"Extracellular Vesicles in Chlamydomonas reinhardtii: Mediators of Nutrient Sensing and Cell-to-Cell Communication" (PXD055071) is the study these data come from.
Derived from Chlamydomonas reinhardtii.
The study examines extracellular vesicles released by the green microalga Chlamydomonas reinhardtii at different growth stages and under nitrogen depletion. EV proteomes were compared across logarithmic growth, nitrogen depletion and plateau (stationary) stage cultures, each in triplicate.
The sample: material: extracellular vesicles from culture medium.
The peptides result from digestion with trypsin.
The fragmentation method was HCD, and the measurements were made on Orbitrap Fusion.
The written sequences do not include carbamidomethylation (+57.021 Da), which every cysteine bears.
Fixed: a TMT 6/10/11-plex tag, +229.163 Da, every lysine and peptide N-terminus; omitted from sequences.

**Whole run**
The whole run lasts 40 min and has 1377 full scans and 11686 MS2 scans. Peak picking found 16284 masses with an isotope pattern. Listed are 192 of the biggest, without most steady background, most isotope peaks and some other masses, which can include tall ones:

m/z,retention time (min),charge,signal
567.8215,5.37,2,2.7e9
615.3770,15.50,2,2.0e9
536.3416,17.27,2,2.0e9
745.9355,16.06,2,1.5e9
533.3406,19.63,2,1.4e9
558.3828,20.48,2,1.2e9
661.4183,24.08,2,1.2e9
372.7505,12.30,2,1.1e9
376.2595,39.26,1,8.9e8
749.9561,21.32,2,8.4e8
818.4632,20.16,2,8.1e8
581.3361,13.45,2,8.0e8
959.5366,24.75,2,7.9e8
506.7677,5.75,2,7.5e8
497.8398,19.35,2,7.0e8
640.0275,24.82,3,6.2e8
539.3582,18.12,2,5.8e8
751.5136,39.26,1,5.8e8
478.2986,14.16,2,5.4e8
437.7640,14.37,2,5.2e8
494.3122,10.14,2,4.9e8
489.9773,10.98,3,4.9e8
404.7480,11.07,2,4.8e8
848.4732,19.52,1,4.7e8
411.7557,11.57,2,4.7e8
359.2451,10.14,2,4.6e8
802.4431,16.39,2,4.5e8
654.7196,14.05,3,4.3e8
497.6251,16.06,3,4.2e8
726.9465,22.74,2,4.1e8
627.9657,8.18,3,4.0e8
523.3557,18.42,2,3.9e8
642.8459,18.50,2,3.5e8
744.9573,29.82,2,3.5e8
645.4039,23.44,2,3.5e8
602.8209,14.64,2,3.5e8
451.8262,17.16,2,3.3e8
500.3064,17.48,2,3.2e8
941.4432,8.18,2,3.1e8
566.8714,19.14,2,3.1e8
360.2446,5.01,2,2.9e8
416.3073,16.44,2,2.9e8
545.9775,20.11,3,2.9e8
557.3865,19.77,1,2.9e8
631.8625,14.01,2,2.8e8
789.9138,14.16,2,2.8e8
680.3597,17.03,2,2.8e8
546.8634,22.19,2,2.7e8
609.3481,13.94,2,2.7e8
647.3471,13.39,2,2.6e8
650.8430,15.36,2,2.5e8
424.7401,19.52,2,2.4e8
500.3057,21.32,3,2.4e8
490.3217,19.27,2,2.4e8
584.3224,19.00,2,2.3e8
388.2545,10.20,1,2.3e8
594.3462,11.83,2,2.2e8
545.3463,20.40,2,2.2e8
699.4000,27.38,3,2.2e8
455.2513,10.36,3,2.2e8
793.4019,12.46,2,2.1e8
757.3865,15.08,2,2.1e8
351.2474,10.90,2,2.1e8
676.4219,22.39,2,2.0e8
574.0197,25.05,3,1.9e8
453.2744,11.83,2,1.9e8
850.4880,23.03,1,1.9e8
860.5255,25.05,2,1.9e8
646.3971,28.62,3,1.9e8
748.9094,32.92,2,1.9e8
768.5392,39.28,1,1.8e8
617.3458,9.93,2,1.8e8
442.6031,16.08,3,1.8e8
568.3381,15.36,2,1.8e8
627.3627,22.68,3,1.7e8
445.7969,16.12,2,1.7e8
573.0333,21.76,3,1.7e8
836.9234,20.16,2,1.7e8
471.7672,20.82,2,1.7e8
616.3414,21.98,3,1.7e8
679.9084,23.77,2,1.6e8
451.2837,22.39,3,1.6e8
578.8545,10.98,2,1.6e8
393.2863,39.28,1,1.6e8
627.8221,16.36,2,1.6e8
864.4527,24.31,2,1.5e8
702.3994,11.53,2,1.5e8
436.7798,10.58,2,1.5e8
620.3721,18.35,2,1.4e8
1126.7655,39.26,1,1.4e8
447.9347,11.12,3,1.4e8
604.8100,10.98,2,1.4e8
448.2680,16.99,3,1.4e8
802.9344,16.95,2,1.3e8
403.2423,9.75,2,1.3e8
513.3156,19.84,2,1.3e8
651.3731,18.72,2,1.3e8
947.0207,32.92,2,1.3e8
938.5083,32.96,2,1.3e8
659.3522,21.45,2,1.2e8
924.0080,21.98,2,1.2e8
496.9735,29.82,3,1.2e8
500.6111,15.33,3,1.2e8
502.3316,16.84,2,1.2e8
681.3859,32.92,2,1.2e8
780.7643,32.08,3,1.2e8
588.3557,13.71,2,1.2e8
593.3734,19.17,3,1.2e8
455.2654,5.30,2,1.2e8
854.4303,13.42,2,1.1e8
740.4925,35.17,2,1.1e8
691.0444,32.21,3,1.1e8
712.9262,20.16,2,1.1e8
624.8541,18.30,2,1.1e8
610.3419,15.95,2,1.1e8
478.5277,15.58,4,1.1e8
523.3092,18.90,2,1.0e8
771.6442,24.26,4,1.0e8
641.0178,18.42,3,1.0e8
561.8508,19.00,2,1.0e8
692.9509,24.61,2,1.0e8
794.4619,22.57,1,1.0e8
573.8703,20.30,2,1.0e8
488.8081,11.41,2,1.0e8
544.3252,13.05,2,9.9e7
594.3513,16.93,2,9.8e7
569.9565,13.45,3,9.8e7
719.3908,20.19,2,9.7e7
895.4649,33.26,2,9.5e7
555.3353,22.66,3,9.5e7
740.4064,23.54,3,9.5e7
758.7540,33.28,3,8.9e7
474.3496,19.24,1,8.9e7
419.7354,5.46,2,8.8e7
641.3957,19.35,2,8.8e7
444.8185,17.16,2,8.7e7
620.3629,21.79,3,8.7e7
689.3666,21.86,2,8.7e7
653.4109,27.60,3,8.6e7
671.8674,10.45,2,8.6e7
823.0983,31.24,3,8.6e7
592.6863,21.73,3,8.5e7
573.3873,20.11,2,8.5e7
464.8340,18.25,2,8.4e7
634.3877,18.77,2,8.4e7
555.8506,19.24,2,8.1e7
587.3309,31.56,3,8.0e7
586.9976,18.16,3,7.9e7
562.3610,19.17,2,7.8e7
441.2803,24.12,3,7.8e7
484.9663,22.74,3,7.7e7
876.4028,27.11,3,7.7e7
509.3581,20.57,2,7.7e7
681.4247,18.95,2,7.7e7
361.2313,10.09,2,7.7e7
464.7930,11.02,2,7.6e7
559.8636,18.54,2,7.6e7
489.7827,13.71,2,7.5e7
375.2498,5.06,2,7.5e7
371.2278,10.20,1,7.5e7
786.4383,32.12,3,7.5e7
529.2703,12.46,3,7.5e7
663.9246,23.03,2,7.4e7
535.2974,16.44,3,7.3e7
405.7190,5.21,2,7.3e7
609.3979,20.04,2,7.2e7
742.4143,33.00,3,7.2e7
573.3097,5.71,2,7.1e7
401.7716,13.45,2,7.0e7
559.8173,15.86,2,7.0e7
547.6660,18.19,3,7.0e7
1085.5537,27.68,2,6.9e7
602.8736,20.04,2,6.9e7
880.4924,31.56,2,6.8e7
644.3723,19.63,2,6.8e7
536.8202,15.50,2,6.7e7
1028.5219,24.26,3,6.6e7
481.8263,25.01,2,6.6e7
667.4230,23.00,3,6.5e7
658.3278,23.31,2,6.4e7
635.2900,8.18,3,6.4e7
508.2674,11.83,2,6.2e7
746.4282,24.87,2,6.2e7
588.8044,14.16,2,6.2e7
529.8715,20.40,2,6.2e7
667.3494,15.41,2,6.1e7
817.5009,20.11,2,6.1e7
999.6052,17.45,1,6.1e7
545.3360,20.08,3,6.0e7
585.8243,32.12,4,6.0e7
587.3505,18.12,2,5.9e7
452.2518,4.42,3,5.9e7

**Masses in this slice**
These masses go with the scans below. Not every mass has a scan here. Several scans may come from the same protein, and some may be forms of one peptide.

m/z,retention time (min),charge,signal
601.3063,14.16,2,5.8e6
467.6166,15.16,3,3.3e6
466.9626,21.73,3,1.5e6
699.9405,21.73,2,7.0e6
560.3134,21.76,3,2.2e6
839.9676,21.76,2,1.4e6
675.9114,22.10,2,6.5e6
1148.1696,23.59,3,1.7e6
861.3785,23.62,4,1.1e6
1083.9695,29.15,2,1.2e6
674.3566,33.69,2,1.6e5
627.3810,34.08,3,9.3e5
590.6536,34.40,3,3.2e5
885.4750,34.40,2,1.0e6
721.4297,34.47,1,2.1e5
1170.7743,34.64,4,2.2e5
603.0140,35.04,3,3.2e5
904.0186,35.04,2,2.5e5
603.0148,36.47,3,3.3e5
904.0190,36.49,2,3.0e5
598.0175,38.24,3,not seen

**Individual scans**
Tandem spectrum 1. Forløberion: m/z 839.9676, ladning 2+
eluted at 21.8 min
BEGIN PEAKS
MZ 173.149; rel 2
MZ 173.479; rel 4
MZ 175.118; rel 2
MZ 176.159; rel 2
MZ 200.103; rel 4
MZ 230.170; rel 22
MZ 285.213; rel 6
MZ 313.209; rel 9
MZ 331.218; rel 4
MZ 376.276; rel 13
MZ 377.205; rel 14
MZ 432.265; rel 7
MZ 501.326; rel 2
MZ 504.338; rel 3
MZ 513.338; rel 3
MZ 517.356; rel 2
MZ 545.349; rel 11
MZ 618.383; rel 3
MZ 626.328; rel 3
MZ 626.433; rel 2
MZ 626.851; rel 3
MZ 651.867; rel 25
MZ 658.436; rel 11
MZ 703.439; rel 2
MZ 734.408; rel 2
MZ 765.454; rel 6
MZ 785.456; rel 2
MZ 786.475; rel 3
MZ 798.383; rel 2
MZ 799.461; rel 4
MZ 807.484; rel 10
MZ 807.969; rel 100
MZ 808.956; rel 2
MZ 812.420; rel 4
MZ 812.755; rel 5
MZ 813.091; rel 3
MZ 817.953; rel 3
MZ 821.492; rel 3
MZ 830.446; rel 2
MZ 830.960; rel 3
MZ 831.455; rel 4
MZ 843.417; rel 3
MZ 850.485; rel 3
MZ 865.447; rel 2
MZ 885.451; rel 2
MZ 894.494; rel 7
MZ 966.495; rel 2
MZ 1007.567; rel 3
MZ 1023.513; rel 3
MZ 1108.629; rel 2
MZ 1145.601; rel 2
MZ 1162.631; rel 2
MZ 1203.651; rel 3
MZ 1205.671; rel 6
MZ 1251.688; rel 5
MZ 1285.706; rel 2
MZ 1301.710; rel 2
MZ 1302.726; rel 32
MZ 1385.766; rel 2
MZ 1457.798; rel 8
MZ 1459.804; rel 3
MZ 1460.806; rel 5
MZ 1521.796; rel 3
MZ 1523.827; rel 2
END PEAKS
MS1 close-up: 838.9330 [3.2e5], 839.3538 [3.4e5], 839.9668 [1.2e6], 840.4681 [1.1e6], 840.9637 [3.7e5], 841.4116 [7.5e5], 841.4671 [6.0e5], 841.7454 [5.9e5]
First choice: M[Oxidation]PPTIEFNQK
Match confidence: 0.99
Other possibilities: n/a
Protein: Protein disulfide-isomerase (PDI, O48949)
Interpreted peaks: [(376.28, "y1"), (504.34, "y2"), (618.38, "y3"), (765.45, "y4"), (894.49, "y5"), (1007.57, "y6"), (1108.63, "y7"), (1205.67, "y8"), (1302.73, "y9"), (651.87, "y9++"), (377.21, "b1"), (785.46, "b5"), (1285.71, "y9-NH3"), (850.49, "b6-CH4SO"), (807.97, "prec-CH4SO++"), (830.96, "prec-H2O++"), (831.46, "prec-NH3++"), (230.17, "cleaved tag")]

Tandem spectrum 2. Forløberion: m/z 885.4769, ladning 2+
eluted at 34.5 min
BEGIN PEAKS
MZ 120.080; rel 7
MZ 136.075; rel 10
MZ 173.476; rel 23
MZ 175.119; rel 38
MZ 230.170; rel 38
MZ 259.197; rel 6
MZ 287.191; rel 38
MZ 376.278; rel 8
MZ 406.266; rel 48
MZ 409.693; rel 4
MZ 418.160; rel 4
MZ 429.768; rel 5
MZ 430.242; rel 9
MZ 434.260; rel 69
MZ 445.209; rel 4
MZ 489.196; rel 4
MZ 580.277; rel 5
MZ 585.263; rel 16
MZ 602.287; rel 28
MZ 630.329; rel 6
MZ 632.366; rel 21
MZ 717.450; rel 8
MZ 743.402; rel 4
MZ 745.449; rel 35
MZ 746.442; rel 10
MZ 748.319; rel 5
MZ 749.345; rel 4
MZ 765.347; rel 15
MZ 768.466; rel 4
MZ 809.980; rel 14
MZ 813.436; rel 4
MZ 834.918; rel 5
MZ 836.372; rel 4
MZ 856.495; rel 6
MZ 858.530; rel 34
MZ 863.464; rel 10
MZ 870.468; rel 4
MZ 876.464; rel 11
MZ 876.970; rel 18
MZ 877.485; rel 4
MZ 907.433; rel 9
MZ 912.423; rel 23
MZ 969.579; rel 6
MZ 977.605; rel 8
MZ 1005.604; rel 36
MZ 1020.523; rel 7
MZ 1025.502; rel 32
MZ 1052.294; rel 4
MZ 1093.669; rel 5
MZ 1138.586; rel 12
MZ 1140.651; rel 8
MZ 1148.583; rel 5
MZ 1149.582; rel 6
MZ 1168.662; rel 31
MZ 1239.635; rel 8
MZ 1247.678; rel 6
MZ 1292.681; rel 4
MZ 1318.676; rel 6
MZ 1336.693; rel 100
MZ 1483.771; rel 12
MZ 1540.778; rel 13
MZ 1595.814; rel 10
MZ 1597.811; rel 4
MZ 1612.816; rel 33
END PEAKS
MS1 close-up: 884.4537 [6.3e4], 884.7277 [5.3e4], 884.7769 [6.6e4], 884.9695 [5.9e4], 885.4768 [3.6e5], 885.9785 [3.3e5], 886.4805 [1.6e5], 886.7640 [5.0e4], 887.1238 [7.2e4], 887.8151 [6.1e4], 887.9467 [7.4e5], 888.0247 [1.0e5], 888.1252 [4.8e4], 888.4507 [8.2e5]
First choice: GFPTILFYPAGSDR
Match confidence: 0.99
Other possibilities: n/a
Protein: Protein disulfide-isomerase (PDI, O48949)
Interpreted peaks: [(175.12, "y1"), (602.29, "y6"), (765.35, "y7"), (912.42, "y8"), (1025.50, "y9"), (1138.59, "y10"), (1239.64, "y11"), (1336.69, "y12"), (1483.77, "y13"), (287.19, "b1"), (434.26, "b2"), (632.37, "b4"), (745.45, "b5"), (858.53, "b6"), (1005.60, "b7"), (1168.66, "b8"), (1595.81, "b13"), (585.26, "y6-NH3"), (748.32, "y7-NH3"), (1318.68, "y12-H2O"), (259.20, "a1"), (406.27, "a2"), (717.45, "a5"), (977.61, "a7"), (876.46, "prec-H2O++"), (876.97, "prec-NH3++"), (120.08, "immonium F"), (136.08, "immonium Y"), (230.17, "cleaved tag")]

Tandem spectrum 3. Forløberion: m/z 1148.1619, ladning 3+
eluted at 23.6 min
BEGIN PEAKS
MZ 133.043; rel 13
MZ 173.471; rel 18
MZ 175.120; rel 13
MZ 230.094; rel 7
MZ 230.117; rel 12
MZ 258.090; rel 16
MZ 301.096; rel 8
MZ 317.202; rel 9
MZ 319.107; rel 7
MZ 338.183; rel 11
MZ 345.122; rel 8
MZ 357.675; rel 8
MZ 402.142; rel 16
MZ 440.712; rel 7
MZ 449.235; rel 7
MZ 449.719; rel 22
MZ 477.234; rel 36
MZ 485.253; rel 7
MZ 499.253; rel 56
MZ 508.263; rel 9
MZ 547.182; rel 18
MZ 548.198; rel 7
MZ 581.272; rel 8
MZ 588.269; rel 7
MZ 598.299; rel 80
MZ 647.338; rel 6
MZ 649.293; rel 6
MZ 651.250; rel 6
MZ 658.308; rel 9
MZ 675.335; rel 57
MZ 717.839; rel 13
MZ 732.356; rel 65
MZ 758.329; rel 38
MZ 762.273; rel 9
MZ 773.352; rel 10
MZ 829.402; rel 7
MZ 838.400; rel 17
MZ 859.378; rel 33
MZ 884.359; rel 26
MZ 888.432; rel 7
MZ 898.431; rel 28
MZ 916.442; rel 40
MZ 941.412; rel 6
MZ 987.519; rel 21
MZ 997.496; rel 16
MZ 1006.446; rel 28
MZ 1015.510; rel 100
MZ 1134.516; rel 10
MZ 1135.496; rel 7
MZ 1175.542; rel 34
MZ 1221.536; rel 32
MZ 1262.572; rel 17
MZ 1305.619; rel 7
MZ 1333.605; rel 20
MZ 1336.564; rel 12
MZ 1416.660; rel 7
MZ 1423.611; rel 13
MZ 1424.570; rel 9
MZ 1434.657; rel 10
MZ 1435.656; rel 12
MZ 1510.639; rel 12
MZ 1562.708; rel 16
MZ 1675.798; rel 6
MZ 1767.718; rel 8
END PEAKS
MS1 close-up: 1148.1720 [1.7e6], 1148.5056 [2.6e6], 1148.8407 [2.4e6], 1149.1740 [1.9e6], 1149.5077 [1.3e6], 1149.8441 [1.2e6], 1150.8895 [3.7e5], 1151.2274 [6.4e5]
First choice: SCPTGPSVCSATQLPCSSDSQFTCPYYR
Match confidence: 0.90
Other possibilities: n/a
Protein: Choline transporter-like protein (CHLRE_01g021500v5, A0A2K3E635)
Interpreted peaks: [(175.12, "y1"), (338.18, "y2"), (598.30, "y4"), (758.33, "y5"), (859.38, "y6"), (1006.45, "y7"), (1134.52, "y8"), (1221.54, "y9"), (1336.56, "y10"), (1510.64, "y12"), (1767.72, "y14"), (884.36, "y14++"), (317.20, "b1"), (477.23, "b2"), (675.34, "b4"), (732.36, "b5"), (829.40, "b6"), (916.44, "b7"), (1015.51, "b8"), (1175.54, "b9"), (1262.57, "b10"), (1333.61, "b11"), (1434.66, "b12"), (1562.71, "b13"), (1675.80, "b14"), (581.27, "y4-NH3"), (898.43, "b7-H2O"), (997.50, "b8-H2O"), (449.24, "a2"), (647.34, "a4"), (987.52, "a8"), (1305.62, "a11"), (230.09, "CP-CO internal"), (258.09, "CP internal"), (301.10, "CSA-H2O internal"), (319.11, "CSA internal"), (345.12, "PCS internal"), (547.18, "PCSSD internal"), (133.04, "immonium C(cam)"), (1435.66, "b12 13C")]

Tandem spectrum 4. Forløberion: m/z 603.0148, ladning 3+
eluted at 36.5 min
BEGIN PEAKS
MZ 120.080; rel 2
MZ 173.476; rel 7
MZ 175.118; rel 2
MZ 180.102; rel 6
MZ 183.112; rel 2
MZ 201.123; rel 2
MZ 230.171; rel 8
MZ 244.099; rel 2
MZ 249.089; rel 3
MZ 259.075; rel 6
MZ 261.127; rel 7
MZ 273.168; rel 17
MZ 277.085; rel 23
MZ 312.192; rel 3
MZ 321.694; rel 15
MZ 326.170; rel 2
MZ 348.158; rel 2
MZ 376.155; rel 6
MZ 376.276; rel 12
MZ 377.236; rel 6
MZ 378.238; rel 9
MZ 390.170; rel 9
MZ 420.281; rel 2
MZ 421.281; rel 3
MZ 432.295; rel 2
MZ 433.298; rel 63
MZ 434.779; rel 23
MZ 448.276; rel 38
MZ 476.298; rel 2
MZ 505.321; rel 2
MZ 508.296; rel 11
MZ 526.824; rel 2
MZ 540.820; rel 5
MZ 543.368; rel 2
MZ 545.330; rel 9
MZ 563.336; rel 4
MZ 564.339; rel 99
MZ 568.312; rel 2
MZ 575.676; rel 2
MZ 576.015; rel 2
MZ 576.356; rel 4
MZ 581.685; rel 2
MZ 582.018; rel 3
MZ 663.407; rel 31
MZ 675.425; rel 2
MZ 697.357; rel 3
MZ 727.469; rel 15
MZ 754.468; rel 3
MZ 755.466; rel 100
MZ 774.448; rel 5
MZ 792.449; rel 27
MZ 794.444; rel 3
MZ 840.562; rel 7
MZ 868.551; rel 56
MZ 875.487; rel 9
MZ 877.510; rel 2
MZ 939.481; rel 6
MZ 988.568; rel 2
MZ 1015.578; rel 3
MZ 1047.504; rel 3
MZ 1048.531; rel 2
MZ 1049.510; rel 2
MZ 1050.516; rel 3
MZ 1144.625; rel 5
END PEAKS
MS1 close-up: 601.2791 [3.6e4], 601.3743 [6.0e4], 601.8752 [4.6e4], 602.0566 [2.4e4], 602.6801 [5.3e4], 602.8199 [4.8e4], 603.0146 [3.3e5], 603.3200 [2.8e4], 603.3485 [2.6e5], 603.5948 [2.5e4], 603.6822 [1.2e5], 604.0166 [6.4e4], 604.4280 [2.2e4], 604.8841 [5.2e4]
First choice: FAPPLLM[Oxidation]EVMGK
Match confidence: 0.99
Other possibilities: n/a
Protein: Choline transporter-like protein (CHLRE_01g021500v5, A0A2K3E635)
Interpreted peaks: [(376.28, "y1"), (433.30, "y2"), (564.34, "y3"), (663.41, "y4"), (792.45, "y5"), (939.48, "y6"), (377.24, "b1"), (448.28, "b2"), (545.33, "b3"), (755.47, "b5"), (868.55, "b6"), (1015.58, "b7"), (1144.63, "b8"), (875.49, "y6-CH4SO"), (988.57, "y7-CH4SO"), (420.28, "a2"), (727.47, "a5"), (581.69, "prec-CH4SO+++"), (249.09, "M[Oxidation]E-CO internal"), (259.08, "M[Oxidation]E-H2O internal"), (261.13, "LM[Oxidation] internal"), (277.09, "M[Oxidation]E internal"), (376.16, "M[Oxidation]EV internal"), (390.17, "LM[Oxidation]E internal"), (421.28, "PPLL internal"), (697.36, "PPLLM[Oxidation]E internal"), (120.08, "immonium F"), (230.17, "cleaved tag"), (582.02, "prec-CH4SO+++ 13C")]

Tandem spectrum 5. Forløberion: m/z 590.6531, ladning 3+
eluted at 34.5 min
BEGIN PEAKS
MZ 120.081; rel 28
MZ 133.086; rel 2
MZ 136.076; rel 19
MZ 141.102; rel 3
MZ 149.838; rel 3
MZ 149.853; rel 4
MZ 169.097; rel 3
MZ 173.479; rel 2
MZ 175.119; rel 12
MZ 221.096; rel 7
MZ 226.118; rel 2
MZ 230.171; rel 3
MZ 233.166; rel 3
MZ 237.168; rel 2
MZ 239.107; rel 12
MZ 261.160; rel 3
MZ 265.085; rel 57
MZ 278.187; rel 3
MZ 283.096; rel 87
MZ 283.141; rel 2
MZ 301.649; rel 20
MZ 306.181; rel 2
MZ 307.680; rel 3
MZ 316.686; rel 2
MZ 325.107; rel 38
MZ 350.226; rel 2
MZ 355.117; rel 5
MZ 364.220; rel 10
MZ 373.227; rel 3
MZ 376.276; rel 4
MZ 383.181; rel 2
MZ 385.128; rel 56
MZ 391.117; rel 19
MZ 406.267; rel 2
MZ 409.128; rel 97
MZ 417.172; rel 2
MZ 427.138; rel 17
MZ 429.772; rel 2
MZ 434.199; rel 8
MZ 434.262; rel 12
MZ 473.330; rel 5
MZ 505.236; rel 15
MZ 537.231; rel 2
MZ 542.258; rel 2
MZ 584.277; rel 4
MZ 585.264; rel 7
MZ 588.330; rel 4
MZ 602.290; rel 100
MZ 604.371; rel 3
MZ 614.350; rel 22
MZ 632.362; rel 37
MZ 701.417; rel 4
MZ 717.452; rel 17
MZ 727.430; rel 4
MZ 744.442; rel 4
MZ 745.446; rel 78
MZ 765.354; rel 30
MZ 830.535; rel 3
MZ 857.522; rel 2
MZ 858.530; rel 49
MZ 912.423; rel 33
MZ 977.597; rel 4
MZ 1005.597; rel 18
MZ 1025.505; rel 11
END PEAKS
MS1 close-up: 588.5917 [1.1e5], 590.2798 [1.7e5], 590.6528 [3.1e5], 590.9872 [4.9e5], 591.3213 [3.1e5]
The same neutral mass as scan 2, in a different charge state and at about the same time. Recurring here: scan 2's b5, b6, b7, y1, y6, y7, y8 and y9.
First choice: GFPTILFYPAGSDR
Match confidence: 0.99
Other possibilities: n/a
Protein: Protein disulfide-isomerase (PDI, O48949)
Interpreted peaks: [(175.12, "y1"), (434.20, "y4"), (505.24, "y5"), (602.29, "y6"), (301.65, "y6++"), (765.35, "y7"), (383.18, "y7++"), (912.42, "y8"), (1025.51, "y9"), (434.26, "b2"), (632.36, "b4"), (745.45, "b5"), (858.53, "b6"), (1005.60, "b7"), (417.17, "y4-NH3"), (584.28, "y6-H2O"), (585.26, "y6-NH3"), (614.35, "b4-H2O"), (727.43, "b5-H2O"), (406.27, "a2"), (604.37, "a4"), (717.45, "a5"), (830.54, "a6"), (977.60, "a7"), (141.10, "PA-CO internal"), (169.10, "PA internal"), (226.12, "PAG internal"), (233.17, "LF-CO internal"), (261.16, "LF internal"), (120.08, "immonium F"), (136.08, "immonium Y"), (230.17, "cleaved tag")]

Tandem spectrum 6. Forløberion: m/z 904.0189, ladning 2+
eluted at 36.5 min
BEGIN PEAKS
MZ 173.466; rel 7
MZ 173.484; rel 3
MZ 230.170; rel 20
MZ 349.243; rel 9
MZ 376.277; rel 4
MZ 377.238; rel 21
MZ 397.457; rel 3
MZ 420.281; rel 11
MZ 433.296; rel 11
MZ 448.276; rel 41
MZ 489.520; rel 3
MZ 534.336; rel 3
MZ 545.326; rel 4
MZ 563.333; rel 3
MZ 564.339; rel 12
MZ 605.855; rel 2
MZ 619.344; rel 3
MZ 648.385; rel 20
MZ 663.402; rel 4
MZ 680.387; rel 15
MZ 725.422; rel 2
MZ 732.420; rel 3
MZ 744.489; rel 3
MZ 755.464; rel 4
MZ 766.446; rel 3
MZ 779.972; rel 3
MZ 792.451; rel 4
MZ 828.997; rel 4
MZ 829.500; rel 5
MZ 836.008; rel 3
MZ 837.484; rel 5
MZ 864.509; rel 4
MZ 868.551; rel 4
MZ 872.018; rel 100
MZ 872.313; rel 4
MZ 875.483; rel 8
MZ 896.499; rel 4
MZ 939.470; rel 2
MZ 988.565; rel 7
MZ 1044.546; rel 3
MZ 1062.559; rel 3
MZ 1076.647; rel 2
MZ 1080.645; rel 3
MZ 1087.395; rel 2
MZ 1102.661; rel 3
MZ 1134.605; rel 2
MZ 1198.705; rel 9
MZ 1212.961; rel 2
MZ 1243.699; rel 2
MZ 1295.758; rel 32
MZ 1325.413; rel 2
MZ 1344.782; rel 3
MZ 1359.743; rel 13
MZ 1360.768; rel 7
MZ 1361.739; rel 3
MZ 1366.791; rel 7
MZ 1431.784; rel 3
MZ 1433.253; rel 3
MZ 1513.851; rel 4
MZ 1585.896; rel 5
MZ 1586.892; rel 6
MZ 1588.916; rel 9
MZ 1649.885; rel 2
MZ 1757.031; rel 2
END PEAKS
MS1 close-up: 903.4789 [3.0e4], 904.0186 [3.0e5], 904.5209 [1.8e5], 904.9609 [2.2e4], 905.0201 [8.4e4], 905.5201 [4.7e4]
Same neutral mass as scan 4, in a different charge state and at about the same time. The peaks in common include scan 4's b5, b6, y1, y2, y3, y4, y5 and y6.
First choice: FAPPLLM[Oxidation]EVMGK
Match confidence: 0.99
Other possibilities: n/a
Protein: Choline transporter-like protein (CHLRE_01g021500v5, A0A2K3E635)
Interpreted peaks: [(376.28, "y1"), (433.30, "y2"), (564.34, "y3"), (663.40, "y4"), (792.45, "y5"), (939.47, "y6"), (1359.74, "y10"), (680.39, "y10++"), (377.24, "b1"), (448.28, "b2"), (545.33, "b3"), (755.46, "b5"), (868.55, "b6"), (1243.70, "b9"), (1431.78, "b11"), (875.48, "y6-CH4SO"), (988.57, "y7-CH4SO"), (1198.71, "y9-CH4SO"), (1295.76, "y10-CH4SO"), (648.39, "y10-CH4SO++"), (1366.79, "y11-CH4SO"), (349.24, "a1"), (420.28, "a2"), (872.02, "prec-CH4SO++"), (230.17, "cleaved tag")]

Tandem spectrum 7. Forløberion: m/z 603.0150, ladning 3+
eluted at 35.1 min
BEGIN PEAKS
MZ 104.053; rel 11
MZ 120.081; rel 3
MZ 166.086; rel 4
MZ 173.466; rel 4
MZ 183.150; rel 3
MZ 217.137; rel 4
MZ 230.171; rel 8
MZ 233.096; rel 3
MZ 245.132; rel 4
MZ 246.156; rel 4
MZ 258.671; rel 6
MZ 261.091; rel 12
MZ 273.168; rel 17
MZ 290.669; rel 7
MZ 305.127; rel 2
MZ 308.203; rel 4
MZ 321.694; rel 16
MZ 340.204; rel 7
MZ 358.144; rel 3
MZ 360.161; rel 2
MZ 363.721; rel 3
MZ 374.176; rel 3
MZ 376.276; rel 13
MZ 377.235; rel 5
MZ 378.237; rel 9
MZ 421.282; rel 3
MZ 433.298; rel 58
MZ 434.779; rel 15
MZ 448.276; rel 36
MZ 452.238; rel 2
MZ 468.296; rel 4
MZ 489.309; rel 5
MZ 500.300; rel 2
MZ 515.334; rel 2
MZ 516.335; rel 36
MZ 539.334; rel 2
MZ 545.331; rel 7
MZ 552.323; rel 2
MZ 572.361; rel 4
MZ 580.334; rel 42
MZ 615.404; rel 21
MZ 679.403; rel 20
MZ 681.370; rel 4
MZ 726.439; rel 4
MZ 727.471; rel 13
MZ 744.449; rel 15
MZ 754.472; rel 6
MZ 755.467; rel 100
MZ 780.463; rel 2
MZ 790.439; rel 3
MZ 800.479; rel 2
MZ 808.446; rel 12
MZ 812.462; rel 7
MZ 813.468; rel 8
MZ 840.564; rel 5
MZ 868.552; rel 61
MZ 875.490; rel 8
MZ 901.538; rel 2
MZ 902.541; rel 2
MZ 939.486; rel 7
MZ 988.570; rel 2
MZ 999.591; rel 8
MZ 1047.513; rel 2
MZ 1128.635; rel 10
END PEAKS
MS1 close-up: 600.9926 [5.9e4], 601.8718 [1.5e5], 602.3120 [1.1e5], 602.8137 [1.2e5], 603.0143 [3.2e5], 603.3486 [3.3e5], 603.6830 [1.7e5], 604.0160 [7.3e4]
The same neutral mass as scan 6, at another charge. A modification may sit on another residue here, which would move the fragments between the two sites. The peaks in common include scan 6's b1, b2, b3, b5, b6, y1, y2 and y6.
First choice: FAPPLLMEVM[Oxidation]GK
Match confidence: 0.99
Other possibilities: n/a
Protein: Choline transporter-like protein (CHLRE_01g021500v5, A0A2K3E635)
Interpreted peaks: [(376.28, "y1"), (433.30, "y2"), (580.33, "y3"), (290.67, "y3++"), (679.40, "y4"), (340.20, "y4++"), (808.45, "y5"), (939.49, "y6"), (377.24, "b1"), (448.28, "b2"), (545.33, "b3"), (755.47, "b5"), (868.55, "b6"), (999.59, "b7"), (1128.64, "b8"), (516.34, "y3-CH4SO"), (258.67, "y3-CH4SO++"), (615.40, "y4-CH4SO"), (308.20, "y4-CH4SO++"), (744.45, "y5-CH4SO"), (790.44, "y5-H2O"), (875.49, "y6-CH4SO"), (988.57, "y7-CH4SO"), (727.47, "a5"), (217.14, "LM-CO internal"), (233.10, "ME-CO internal"), (245.13, "LM internal"), (261.09, "ME internal"), (360.16, "MEV internal"), (374.18, "LME internal"), (421.28, "PPLL internal"), (552.32, "PPLLM internal"), (681.37, "PPLLME internal"), (104.05, "immonium M"), (120.08, "immonium F"), (230.17, "cleaved tag")]

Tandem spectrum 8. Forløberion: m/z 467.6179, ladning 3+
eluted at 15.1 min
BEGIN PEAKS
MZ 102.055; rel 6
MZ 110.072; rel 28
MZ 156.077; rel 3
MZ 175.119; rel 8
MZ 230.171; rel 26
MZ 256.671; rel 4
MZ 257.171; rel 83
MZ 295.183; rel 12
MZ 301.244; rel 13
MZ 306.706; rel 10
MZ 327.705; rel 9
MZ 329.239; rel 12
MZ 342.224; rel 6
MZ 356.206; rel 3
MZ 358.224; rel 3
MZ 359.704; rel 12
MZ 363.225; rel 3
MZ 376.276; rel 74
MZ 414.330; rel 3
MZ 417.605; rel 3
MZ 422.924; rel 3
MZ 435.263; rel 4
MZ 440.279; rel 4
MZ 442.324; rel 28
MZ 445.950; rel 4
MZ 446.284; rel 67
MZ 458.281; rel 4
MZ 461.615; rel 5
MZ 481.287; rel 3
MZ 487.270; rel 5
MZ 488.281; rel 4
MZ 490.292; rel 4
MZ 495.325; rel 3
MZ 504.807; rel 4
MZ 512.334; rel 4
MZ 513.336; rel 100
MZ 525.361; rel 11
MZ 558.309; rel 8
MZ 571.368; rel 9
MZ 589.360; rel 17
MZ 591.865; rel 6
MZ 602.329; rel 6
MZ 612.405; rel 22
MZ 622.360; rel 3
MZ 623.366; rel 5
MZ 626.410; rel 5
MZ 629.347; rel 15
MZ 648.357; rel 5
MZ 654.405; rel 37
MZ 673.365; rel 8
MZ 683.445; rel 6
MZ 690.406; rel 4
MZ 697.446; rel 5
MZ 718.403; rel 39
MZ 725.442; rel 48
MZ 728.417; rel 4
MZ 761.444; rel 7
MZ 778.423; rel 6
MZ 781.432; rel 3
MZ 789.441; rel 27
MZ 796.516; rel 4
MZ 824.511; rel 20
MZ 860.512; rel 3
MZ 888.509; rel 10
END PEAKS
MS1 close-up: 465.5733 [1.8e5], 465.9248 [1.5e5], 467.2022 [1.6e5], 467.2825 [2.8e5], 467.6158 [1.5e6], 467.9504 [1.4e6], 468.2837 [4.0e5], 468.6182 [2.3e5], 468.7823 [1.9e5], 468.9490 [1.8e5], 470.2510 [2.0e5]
First choice: VLM[Oxidation]EAVHK
Match confidence: 0.99
Other possibilities: n/a
Protein: Ribosomal protein L19 (CHLRE_02g075700v5, A8IA18)
Interpreted peaks: [(376.28, "y1"), (513.34, "y2"), (257.17, "y2++"), (612.41, "y3"), (306.71, "y3++"), (683.45, "y4"), (342.22, "y4++"), (329.24, "b1"), (442.32, "b2"), (589.36, "b3"), (718.40, "b4"), (789.44, "b5"), (888.51, "b6"), (495.33, "y2-H2O"), (525.36, "b3-CH4SO"), (654.41, "b4-CH4SO"), (725.44, "b5-CH4SO"), (824.51, "b6-CH4SO"), (301.24, "a1"), (414.33, "a2"), (690.41, "a4"), (761.44, "a5"), (860.51, "a6"), (446.28, "prec-CH4SO+++"), (461.62, "prec-H2O+++"), (102.06, "immonium E"), (110.07, "immonium H"), (230.17, "cleaved tag")]

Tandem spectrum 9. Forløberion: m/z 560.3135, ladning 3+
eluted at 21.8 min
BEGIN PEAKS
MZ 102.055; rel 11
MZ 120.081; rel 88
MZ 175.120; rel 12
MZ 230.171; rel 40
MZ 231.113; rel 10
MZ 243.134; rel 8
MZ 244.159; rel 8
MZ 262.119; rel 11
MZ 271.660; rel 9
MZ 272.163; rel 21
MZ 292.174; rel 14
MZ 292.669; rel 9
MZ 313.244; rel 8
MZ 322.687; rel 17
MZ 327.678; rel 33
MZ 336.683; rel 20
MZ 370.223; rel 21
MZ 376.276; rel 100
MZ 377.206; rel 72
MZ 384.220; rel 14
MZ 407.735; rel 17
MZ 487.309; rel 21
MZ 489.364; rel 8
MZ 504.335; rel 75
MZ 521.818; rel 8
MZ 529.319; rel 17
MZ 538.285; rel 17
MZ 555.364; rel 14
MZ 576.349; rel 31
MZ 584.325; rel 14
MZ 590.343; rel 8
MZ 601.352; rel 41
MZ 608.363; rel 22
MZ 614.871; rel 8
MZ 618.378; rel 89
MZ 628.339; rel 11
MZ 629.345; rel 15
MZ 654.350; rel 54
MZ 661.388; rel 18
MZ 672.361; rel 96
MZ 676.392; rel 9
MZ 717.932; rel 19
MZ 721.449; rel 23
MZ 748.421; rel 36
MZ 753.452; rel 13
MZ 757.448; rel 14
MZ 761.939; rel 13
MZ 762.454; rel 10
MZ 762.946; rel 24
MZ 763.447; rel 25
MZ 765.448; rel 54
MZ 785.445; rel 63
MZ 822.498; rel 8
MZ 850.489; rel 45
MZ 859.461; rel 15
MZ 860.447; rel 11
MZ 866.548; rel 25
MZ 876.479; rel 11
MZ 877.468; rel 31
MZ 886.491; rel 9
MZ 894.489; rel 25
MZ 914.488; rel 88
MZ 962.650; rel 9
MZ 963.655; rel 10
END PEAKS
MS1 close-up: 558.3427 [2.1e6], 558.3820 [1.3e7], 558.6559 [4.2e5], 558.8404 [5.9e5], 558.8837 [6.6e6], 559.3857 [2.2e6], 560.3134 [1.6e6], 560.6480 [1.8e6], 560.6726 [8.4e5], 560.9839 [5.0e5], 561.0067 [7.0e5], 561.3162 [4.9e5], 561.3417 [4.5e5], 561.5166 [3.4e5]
Same neutral mass as scan 1, at another charge and at about the same time. Shared peaks include scan 1's b1, b5, y1, y2, y3, y4 and y5.
First choice: M[Oxidation]PPTIEFNQK
Match confidence: 0.99
Other possibilities: n/a
Protein: Protein disulfide-isomerase (PDI, O48949)
Interpreted peaks: [(376.28, "y1"), (504.34, "y2"), (618.38, "y3"), (765.45, "y4"), (894.49, "y5"), (377.21, "b1"), (672.36, "b4"), (785.45, "b5"), (914.49, "b6"), (487.31, "y2-NH3"), (244.16, "y2-NH3++"), (601.35, "y3-NH3"), (748.42, "y4-NH3"), (876.48, "y5-H2O"), (877.47, "y5-NH3"), (608.36, "b4-CH4SO"), (654.35, "b4-H2O"), (721.45, "b5-CH4SO"), (850.49, "b6-CH4SO"), (757.45, "a5"), (886.49, "a6"), (243.13, "IE internal"), (262.12, "FN internal"), (538.29, "PPTIE internal"), (102.06, "immonium E"), (120.08, "immonium F"), (230.17, "cleaved tag")]

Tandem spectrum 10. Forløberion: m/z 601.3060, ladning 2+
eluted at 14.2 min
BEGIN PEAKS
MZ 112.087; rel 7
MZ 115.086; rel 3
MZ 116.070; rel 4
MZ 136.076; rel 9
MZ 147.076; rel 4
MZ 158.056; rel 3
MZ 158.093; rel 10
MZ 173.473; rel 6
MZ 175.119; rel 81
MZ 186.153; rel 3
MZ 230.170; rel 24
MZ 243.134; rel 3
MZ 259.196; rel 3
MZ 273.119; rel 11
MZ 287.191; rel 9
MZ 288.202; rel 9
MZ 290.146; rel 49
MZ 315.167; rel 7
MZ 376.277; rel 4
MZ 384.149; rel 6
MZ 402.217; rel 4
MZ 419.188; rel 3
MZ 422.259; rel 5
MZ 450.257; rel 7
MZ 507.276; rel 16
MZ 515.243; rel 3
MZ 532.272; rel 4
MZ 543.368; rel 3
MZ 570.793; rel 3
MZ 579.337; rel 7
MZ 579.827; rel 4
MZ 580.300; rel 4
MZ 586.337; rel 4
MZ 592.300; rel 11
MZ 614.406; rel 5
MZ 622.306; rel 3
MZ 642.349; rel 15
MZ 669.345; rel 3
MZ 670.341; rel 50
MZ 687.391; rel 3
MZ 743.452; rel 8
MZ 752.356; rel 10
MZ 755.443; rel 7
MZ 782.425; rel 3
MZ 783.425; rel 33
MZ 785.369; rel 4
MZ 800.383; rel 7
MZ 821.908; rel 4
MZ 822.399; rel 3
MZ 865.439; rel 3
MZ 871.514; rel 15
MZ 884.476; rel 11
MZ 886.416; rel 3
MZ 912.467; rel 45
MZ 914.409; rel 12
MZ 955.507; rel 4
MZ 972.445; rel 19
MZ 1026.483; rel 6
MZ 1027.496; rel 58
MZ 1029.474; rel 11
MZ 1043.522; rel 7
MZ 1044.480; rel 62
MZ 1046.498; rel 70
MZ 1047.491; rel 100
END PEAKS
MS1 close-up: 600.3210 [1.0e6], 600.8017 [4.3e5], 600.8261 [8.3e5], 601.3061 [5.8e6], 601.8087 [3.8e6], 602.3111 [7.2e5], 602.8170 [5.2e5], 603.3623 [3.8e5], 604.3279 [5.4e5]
First choice: GYGYLEDR
Match confidence: 0.99
Other possibilities: n/a
Protein: Glutamine synthetase, chloroplastic (GLN2, Q42689)
Interpreted peaks: [(175.12, "y1"), (290.15, "y2"), (419.19, "y3"), (532.27, "y4"), (752.36, "y6"), (287.19, "b1"), (450.26, "b2"), (507.28, "b3"), (670.34, "b4"), (783.43, "b5"), (912.47, "b6"), (1027.50, "b7"), (158.09, "y1-NH3"), (273.12, "y2-NH3"), (515.24, "y4-NH3"), (259.20, "a1"), (422.26, "a2"), (642.35, "a4"), (884.48, "a6"), (592.30, "prec-H2O++"), (243.13, "LE internal"), (112.09, "immonium R-NH3"), (136.08, "immonium Y"), (230.17, "cleaved tag")]

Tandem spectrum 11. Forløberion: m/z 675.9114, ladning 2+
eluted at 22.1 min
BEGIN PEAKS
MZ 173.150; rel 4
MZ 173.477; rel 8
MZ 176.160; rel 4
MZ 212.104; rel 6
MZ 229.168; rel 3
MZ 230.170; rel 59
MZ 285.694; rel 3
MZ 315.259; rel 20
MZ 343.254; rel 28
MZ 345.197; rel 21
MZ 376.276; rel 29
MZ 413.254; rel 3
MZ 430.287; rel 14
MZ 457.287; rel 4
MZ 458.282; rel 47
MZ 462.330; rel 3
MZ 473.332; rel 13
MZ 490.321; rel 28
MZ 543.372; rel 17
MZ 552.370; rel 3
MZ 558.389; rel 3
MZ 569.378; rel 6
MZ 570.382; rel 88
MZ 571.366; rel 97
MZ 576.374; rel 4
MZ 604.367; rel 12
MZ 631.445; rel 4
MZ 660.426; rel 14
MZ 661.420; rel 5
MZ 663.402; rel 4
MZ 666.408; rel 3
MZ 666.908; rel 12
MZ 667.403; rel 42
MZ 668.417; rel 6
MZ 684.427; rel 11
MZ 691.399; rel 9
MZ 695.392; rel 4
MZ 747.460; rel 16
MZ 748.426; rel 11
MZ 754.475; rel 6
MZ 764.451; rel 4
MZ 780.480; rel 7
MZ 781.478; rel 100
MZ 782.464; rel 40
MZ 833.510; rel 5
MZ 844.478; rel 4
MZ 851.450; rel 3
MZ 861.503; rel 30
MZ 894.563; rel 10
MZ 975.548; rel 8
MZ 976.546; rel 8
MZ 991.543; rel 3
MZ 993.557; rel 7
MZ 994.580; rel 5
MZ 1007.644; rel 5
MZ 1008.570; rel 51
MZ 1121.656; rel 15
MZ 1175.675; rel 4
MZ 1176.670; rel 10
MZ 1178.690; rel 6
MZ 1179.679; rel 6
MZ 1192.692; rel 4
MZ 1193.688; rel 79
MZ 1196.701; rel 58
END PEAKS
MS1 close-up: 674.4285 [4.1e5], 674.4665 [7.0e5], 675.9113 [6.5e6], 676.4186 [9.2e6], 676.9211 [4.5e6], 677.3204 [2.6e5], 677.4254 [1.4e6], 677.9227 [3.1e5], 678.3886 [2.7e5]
First choice: IFNSGINK
Match confidence: 0.99
Other possibilities: n/a
Protein: Protein disulfide-isomerase (PDI, O48949)
Interpreted peaks: [(376.28, "y1"), (660.43, "y4"), (747.46, "y5"), (1008.57, "y7"), (343.25, "b1"), (490.32, "b2"), (604.37, "b3"), (691.40, "b4"), (748.43, "b5"), (861.50, "b6"), (975.55, "b7"), (991.54, "y7-NH3"), (844.48, "b6-NH3"), (315.26, "a1"), (462.33, "a2"), (576.37, "a3"), (663.40, "a4"), (833.51, "a6"), (666.91, "prec-H2O++"), (667.40, "prec-NH3++"), (230.17, "cleaved tag"), (976.55, "b7 13C")]
Further peaks fit a co-eluting peptide: DLLPNPPK, 2+, precursor 676.42. Ions: b2 458.28, y2 473.33, y3 570.38, b3 571.37, b4 668.42, y4 684.43, y5 781.48, b5 782.46, y6 894.56, y7 1007.64

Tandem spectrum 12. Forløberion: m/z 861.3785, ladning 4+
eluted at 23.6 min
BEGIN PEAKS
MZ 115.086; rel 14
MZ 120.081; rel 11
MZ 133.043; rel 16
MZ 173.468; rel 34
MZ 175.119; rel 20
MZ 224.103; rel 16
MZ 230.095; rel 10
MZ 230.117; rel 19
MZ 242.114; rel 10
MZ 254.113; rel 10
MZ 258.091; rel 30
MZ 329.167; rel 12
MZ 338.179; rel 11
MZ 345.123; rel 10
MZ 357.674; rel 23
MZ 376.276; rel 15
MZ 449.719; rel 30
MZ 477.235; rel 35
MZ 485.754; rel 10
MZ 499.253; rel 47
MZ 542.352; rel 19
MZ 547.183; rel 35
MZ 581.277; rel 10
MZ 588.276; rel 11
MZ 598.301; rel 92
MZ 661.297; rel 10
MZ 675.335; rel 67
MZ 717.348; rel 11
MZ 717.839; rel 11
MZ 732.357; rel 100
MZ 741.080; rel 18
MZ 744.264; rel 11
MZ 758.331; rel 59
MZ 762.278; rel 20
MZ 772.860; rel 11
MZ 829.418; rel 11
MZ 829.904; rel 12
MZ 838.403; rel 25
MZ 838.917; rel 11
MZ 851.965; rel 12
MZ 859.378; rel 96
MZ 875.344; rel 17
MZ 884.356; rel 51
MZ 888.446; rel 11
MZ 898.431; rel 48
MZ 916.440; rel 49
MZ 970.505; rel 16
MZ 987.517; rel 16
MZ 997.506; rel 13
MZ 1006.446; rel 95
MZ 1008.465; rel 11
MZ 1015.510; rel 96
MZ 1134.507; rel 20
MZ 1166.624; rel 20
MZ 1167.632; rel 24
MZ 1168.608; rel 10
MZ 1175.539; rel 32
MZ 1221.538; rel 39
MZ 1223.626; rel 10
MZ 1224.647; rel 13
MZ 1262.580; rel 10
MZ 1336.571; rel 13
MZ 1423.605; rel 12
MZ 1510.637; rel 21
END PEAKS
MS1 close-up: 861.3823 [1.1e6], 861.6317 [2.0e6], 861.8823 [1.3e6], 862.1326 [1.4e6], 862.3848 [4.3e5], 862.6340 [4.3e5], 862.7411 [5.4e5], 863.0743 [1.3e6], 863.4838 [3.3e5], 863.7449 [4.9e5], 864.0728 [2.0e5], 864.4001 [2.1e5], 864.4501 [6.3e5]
Same neutral mass as scan 3, in a different charge state and at about the same time. Shared peaks include that scan's y5, y6, y7, y8, y9, y10, y12 and y14++.
First choice: SCPTGPSVCSATQLPCSSDSQFTCPYYR
Match confidence: 0.99
Other possibilities: n/a
Protein: Choline transporter-like protein (CHLRE_01g021500v5, A0A2K3E635)
Interpreted peaks: [(175.12, "y1"), (338.18, "y2"), (598.30, "y4"), (758.33, "y5"), (859.38, "y6"), (1006.45, "y7"), (1134.51, "y8"), (1221.54, "y9"), (1336.57, "y10"), (1423.61, "y11"), (1510.64, "y12"), (884.36, "y14++"), (477.24, "b2"), (675.34, "b4"), (732.36, "b5"), (829.42, "b6"), (916.44, "b7"), (1015.51, "b8"), (1175.54, "b9"), (1262.58, "b10"), (581.28, "y4-NH3"), (898.43, "b7-H2O"), (997.51, "b8-H2O"), (888.45, "a7"), (987.52, "a8"), (224.10, "GPS-H2O internal"), (230.10, "CP-CO internal"), (242.11, "GPS internal"), (258.09, "CP internal"), (345.12, "PCS internal"), (547.18, "PCSSD internal"), (120.08, "immonium F"), (133.04, "immonium C(cam)")]

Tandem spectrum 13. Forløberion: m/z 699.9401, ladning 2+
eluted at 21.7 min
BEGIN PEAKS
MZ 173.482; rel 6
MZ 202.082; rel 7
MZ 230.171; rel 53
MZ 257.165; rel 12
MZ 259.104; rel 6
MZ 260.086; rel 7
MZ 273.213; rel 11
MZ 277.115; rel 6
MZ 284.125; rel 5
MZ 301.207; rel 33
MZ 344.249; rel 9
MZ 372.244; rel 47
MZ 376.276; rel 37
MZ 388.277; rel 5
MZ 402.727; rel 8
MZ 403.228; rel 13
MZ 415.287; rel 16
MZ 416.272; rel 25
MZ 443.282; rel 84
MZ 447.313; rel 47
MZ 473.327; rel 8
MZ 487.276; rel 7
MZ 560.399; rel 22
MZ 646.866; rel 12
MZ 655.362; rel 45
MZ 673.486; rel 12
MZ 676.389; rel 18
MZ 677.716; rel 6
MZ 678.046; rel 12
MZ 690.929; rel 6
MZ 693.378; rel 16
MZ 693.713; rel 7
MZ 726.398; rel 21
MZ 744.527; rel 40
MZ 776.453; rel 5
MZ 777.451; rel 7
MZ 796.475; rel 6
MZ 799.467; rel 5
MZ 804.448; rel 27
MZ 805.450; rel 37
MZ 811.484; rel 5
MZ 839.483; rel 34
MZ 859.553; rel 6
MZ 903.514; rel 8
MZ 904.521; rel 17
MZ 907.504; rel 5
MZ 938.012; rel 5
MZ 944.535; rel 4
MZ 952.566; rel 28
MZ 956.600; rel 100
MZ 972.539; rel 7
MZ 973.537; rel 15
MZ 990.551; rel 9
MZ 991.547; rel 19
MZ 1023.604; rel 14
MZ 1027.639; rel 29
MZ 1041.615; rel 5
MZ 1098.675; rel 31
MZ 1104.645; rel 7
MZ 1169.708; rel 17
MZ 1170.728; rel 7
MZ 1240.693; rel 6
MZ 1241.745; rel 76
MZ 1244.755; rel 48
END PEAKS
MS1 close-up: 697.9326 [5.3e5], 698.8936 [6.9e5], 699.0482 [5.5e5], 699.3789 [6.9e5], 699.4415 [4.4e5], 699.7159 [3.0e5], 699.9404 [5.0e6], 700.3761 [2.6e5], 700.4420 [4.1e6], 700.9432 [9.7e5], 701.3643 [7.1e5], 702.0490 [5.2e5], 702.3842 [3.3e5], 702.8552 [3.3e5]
First choice: AAAPDALIAK
Match confidence: 0.99
Other possibilities: n/a
Protein: Protein disulfide-isomerase (PDI, O48949)
Interpreted peaks: [(376.28, "y1"), (447.31, "y2"), (560.40, "y3"), (673.49, "y4"), (859.55, "y6"), (956.60, "y7"), (1027.64, "y8"), (1098.68, "y9"), (301.21, "b1"), (372.24, "b2"), (443.28, "b3"), (655.36, "b5"), (726.40, "b6"), (839.48, "b7"), (952.57, "b8"), (1023.60, "b9"), (273.21, "a1"), (344.25, "a2"), (415.29, "a3"), (811.48, "a7"), (690.93, "prec-H2O++"), (284.13, "APD internal"), (230.17, "cleaved tag")]

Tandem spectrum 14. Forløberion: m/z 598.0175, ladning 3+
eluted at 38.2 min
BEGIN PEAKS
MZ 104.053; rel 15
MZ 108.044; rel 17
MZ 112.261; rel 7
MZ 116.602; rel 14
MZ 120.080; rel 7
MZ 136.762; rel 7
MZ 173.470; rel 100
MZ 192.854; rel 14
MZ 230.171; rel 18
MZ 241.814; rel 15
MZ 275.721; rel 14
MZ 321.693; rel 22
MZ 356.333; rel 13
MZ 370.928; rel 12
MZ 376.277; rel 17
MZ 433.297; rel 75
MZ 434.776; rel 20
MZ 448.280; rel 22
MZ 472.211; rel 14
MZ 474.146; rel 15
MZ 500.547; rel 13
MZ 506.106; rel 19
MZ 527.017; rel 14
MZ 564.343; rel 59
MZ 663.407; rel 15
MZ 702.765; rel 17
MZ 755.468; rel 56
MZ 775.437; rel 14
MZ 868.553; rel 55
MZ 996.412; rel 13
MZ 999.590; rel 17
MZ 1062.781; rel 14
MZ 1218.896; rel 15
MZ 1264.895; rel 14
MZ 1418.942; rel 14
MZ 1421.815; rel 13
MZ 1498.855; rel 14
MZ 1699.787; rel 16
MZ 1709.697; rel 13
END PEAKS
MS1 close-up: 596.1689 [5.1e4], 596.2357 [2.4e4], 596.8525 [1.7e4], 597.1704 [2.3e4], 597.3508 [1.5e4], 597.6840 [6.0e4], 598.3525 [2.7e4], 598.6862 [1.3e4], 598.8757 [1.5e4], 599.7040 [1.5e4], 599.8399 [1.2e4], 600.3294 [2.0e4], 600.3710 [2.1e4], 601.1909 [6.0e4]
First choice: FAPPLLMEVMGK as its M+1 isotope
Match confidence: 0.99
Other possibilities: n/a
Protein: Choline transporter-like protein (CHLRE_01g021500v5, A0A2K3E635)
Interpreted peaks: [(376.28, "y1"), (433.30, "y2"), (564.34, "y3"), (663.41, "y4"), (448.28, "b2"), (755.47, "b5"), (868.55, "b6"), (999.59, "b7"), (775.44, "y5-NH3"), (104.05, "immonium M"), (120.08, "immonium F"), (230.17, "cleaved tag")]

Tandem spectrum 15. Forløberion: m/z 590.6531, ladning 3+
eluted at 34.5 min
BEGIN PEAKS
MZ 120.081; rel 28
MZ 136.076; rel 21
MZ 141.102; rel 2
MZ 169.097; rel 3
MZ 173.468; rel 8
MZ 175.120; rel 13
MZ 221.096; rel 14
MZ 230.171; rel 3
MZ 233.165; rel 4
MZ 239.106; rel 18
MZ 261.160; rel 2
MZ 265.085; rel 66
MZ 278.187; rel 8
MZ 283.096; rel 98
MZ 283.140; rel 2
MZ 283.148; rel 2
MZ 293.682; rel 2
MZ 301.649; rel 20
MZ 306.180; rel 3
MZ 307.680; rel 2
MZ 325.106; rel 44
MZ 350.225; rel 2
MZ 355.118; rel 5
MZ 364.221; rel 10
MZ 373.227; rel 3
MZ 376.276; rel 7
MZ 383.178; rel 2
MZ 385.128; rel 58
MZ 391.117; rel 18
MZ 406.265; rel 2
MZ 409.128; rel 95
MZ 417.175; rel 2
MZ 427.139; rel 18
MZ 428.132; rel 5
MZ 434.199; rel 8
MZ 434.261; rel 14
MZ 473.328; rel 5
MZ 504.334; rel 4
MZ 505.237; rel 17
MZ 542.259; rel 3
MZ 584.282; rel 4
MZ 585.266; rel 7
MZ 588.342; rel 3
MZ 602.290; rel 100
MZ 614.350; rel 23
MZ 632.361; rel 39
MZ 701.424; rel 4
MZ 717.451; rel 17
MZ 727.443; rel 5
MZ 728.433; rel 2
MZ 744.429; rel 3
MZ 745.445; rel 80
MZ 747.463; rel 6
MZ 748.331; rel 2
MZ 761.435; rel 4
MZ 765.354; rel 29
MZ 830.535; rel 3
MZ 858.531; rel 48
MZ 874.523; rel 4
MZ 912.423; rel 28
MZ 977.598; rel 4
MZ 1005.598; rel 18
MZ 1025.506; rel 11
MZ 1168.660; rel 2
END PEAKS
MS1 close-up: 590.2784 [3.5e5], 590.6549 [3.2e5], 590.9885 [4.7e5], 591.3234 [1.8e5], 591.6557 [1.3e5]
The same precursor as scan 5 and at about the same time. Shared peaks include scan 5's y4, y5, y6, y6++, y7, y7++, y8 and y9.
First choice: GFPTILFYPAGSDR
Match confidence: 0.99
Other possibilities: n/a
Protein: Protein disulfide-isomerase (PDI, O48949)
Interpreted peaks: [(175.12, "y1"), (434.20, "y4"), (505.24, "y5"), (602.29, "y6"), (301.65, "y6++"), (765.35, "y7"), (383.18, "y7++"), (912.42, "y8"), (1025.51, "y9"), (434.26, "b2"), (632.36, "b4"), (745.45, "b5"), (858.53, "b6"), (1005.60, "b7"), (1168.66, "b8"), (417.18, "y4-NH3"), (584.28, "y6-H2O"), (585.27, "y6-NH3"), (748.33, "y7-NH3"), (614.35, "b4-H2O"), (406.27, "a2"), (717.45, "a5"), (830.54, "a6"), (977.60, "a7"), (141.10, "PA-CO internal"), (169.10, "PA internal"), (233.17, "LF-CO internal"), (261.16, "LF internal"), (120.08, "immonium F"), (136.08, "immonium Y"), (230.17, "cleaved tag")]

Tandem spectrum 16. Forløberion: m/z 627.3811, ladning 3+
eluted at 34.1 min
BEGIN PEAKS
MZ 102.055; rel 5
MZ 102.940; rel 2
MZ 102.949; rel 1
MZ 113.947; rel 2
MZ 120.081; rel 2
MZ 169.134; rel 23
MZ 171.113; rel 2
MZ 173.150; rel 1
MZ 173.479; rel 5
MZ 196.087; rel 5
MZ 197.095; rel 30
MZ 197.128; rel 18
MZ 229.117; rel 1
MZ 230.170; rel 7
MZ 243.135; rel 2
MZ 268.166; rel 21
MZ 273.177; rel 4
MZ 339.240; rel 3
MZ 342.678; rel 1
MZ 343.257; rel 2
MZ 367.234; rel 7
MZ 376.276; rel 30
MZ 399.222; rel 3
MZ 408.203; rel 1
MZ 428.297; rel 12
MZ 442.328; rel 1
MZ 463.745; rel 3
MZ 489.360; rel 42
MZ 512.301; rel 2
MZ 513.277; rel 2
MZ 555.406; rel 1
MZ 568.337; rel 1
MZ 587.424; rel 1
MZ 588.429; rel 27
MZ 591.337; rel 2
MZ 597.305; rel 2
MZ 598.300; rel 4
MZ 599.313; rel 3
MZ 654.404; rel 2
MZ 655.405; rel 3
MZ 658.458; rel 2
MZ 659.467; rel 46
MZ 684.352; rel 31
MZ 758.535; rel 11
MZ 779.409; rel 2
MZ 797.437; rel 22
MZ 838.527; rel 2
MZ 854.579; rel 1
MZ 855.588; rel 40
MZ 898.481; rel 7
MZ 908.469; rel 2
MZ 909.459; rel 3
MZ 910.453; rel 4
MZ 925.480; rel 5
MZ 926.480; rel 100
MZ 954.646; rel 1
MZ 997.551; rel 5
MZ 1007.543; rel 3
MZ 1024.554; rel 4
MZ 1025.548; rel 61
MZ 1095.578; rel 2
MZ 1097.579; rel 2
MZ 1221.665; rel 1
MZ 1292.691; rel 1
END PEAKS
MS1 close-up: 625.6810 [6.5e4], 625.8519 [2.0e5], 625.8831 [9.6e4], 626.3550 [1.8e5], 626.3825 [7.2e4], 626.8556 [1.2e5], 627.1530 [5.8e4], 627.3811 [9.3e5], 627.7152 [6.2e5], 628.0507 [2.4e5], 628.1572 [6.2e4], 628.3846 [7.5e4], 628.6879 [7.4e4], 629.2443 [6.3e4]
First choice: not identified

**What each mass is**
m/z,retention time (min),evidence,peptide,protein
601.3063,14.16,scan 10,GYGYLEDR,GLN2
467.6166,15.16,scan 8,VLM[Oxidation]EAVHK,Ribosomal protein L19 (A8IA18)
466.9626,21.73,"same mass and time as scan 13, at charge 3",AAAPDALIAK,PDI
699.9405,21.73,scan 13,AAAPDALIAK,PDI
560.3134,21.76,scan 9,M[Oxidation]PPTIEFNQK,PDI
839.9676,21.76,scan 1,M[Oxidation]PPTIEFNQK,PDI
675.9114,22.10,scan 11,IFNSGINK,PDI
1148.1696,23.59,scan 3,SCPTGPSVCSATQLPCSSDSQFTCPYYR,Choline transporter-like protein (A0A2K3E635)
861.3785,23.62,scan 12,SCPTGPSVCSATQLPCSSDSQFTCPYYR,Choline transporter-like protein (A0A2K3E635)
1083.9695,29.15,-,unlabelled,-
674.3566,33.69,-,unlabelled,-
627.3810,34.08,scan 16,unlabelled,-
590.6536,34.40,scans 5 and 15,GFPTILFYPAGSDR,PDI
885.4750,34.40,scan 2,GFPTILFYPAGSDR,PDI
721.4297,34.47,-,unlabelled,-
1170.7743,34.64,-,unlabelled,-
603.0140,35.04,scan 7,FAPPLLMEVM[Oxidation]GK,Choline transporter-like protein (A0A2K3E635)
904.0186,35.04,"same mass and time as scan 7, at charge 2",FAPPLLMEVM[Oxidation]GK,Choline transporter-like protein (A0A2K3E635)
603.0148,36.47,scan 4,FAPPLLM[Oxidation]EVMGK,Choline transporter-like protein (A0A2K3E635)
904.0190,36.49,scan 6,FAPPLLM[Oxidation]EVMGK,Choline transporter-like protein (A0A2K3E635)
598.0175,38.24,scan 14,FAPPLLMEVMGK as its M+1 isotope,Choline transporter-like protein (A0A2K3E635)

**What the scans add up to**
- Scans 1, 2, 5, 9, 11, 13 and 15: 4 peptides of Protein disulfide-isomerase (PDI, O48949). These scans cover residues 97-106, 261-270, 275-282 and 465-478 of its 532 residues.
- Scans 3, 4, 6, 7, 12 and 14: 2 peptides of Choline transporter-like protein (CHLRE_01g021500v5, A0A2K3E635). These scans cover residues 107-134 and 779-790 of its 803 residues.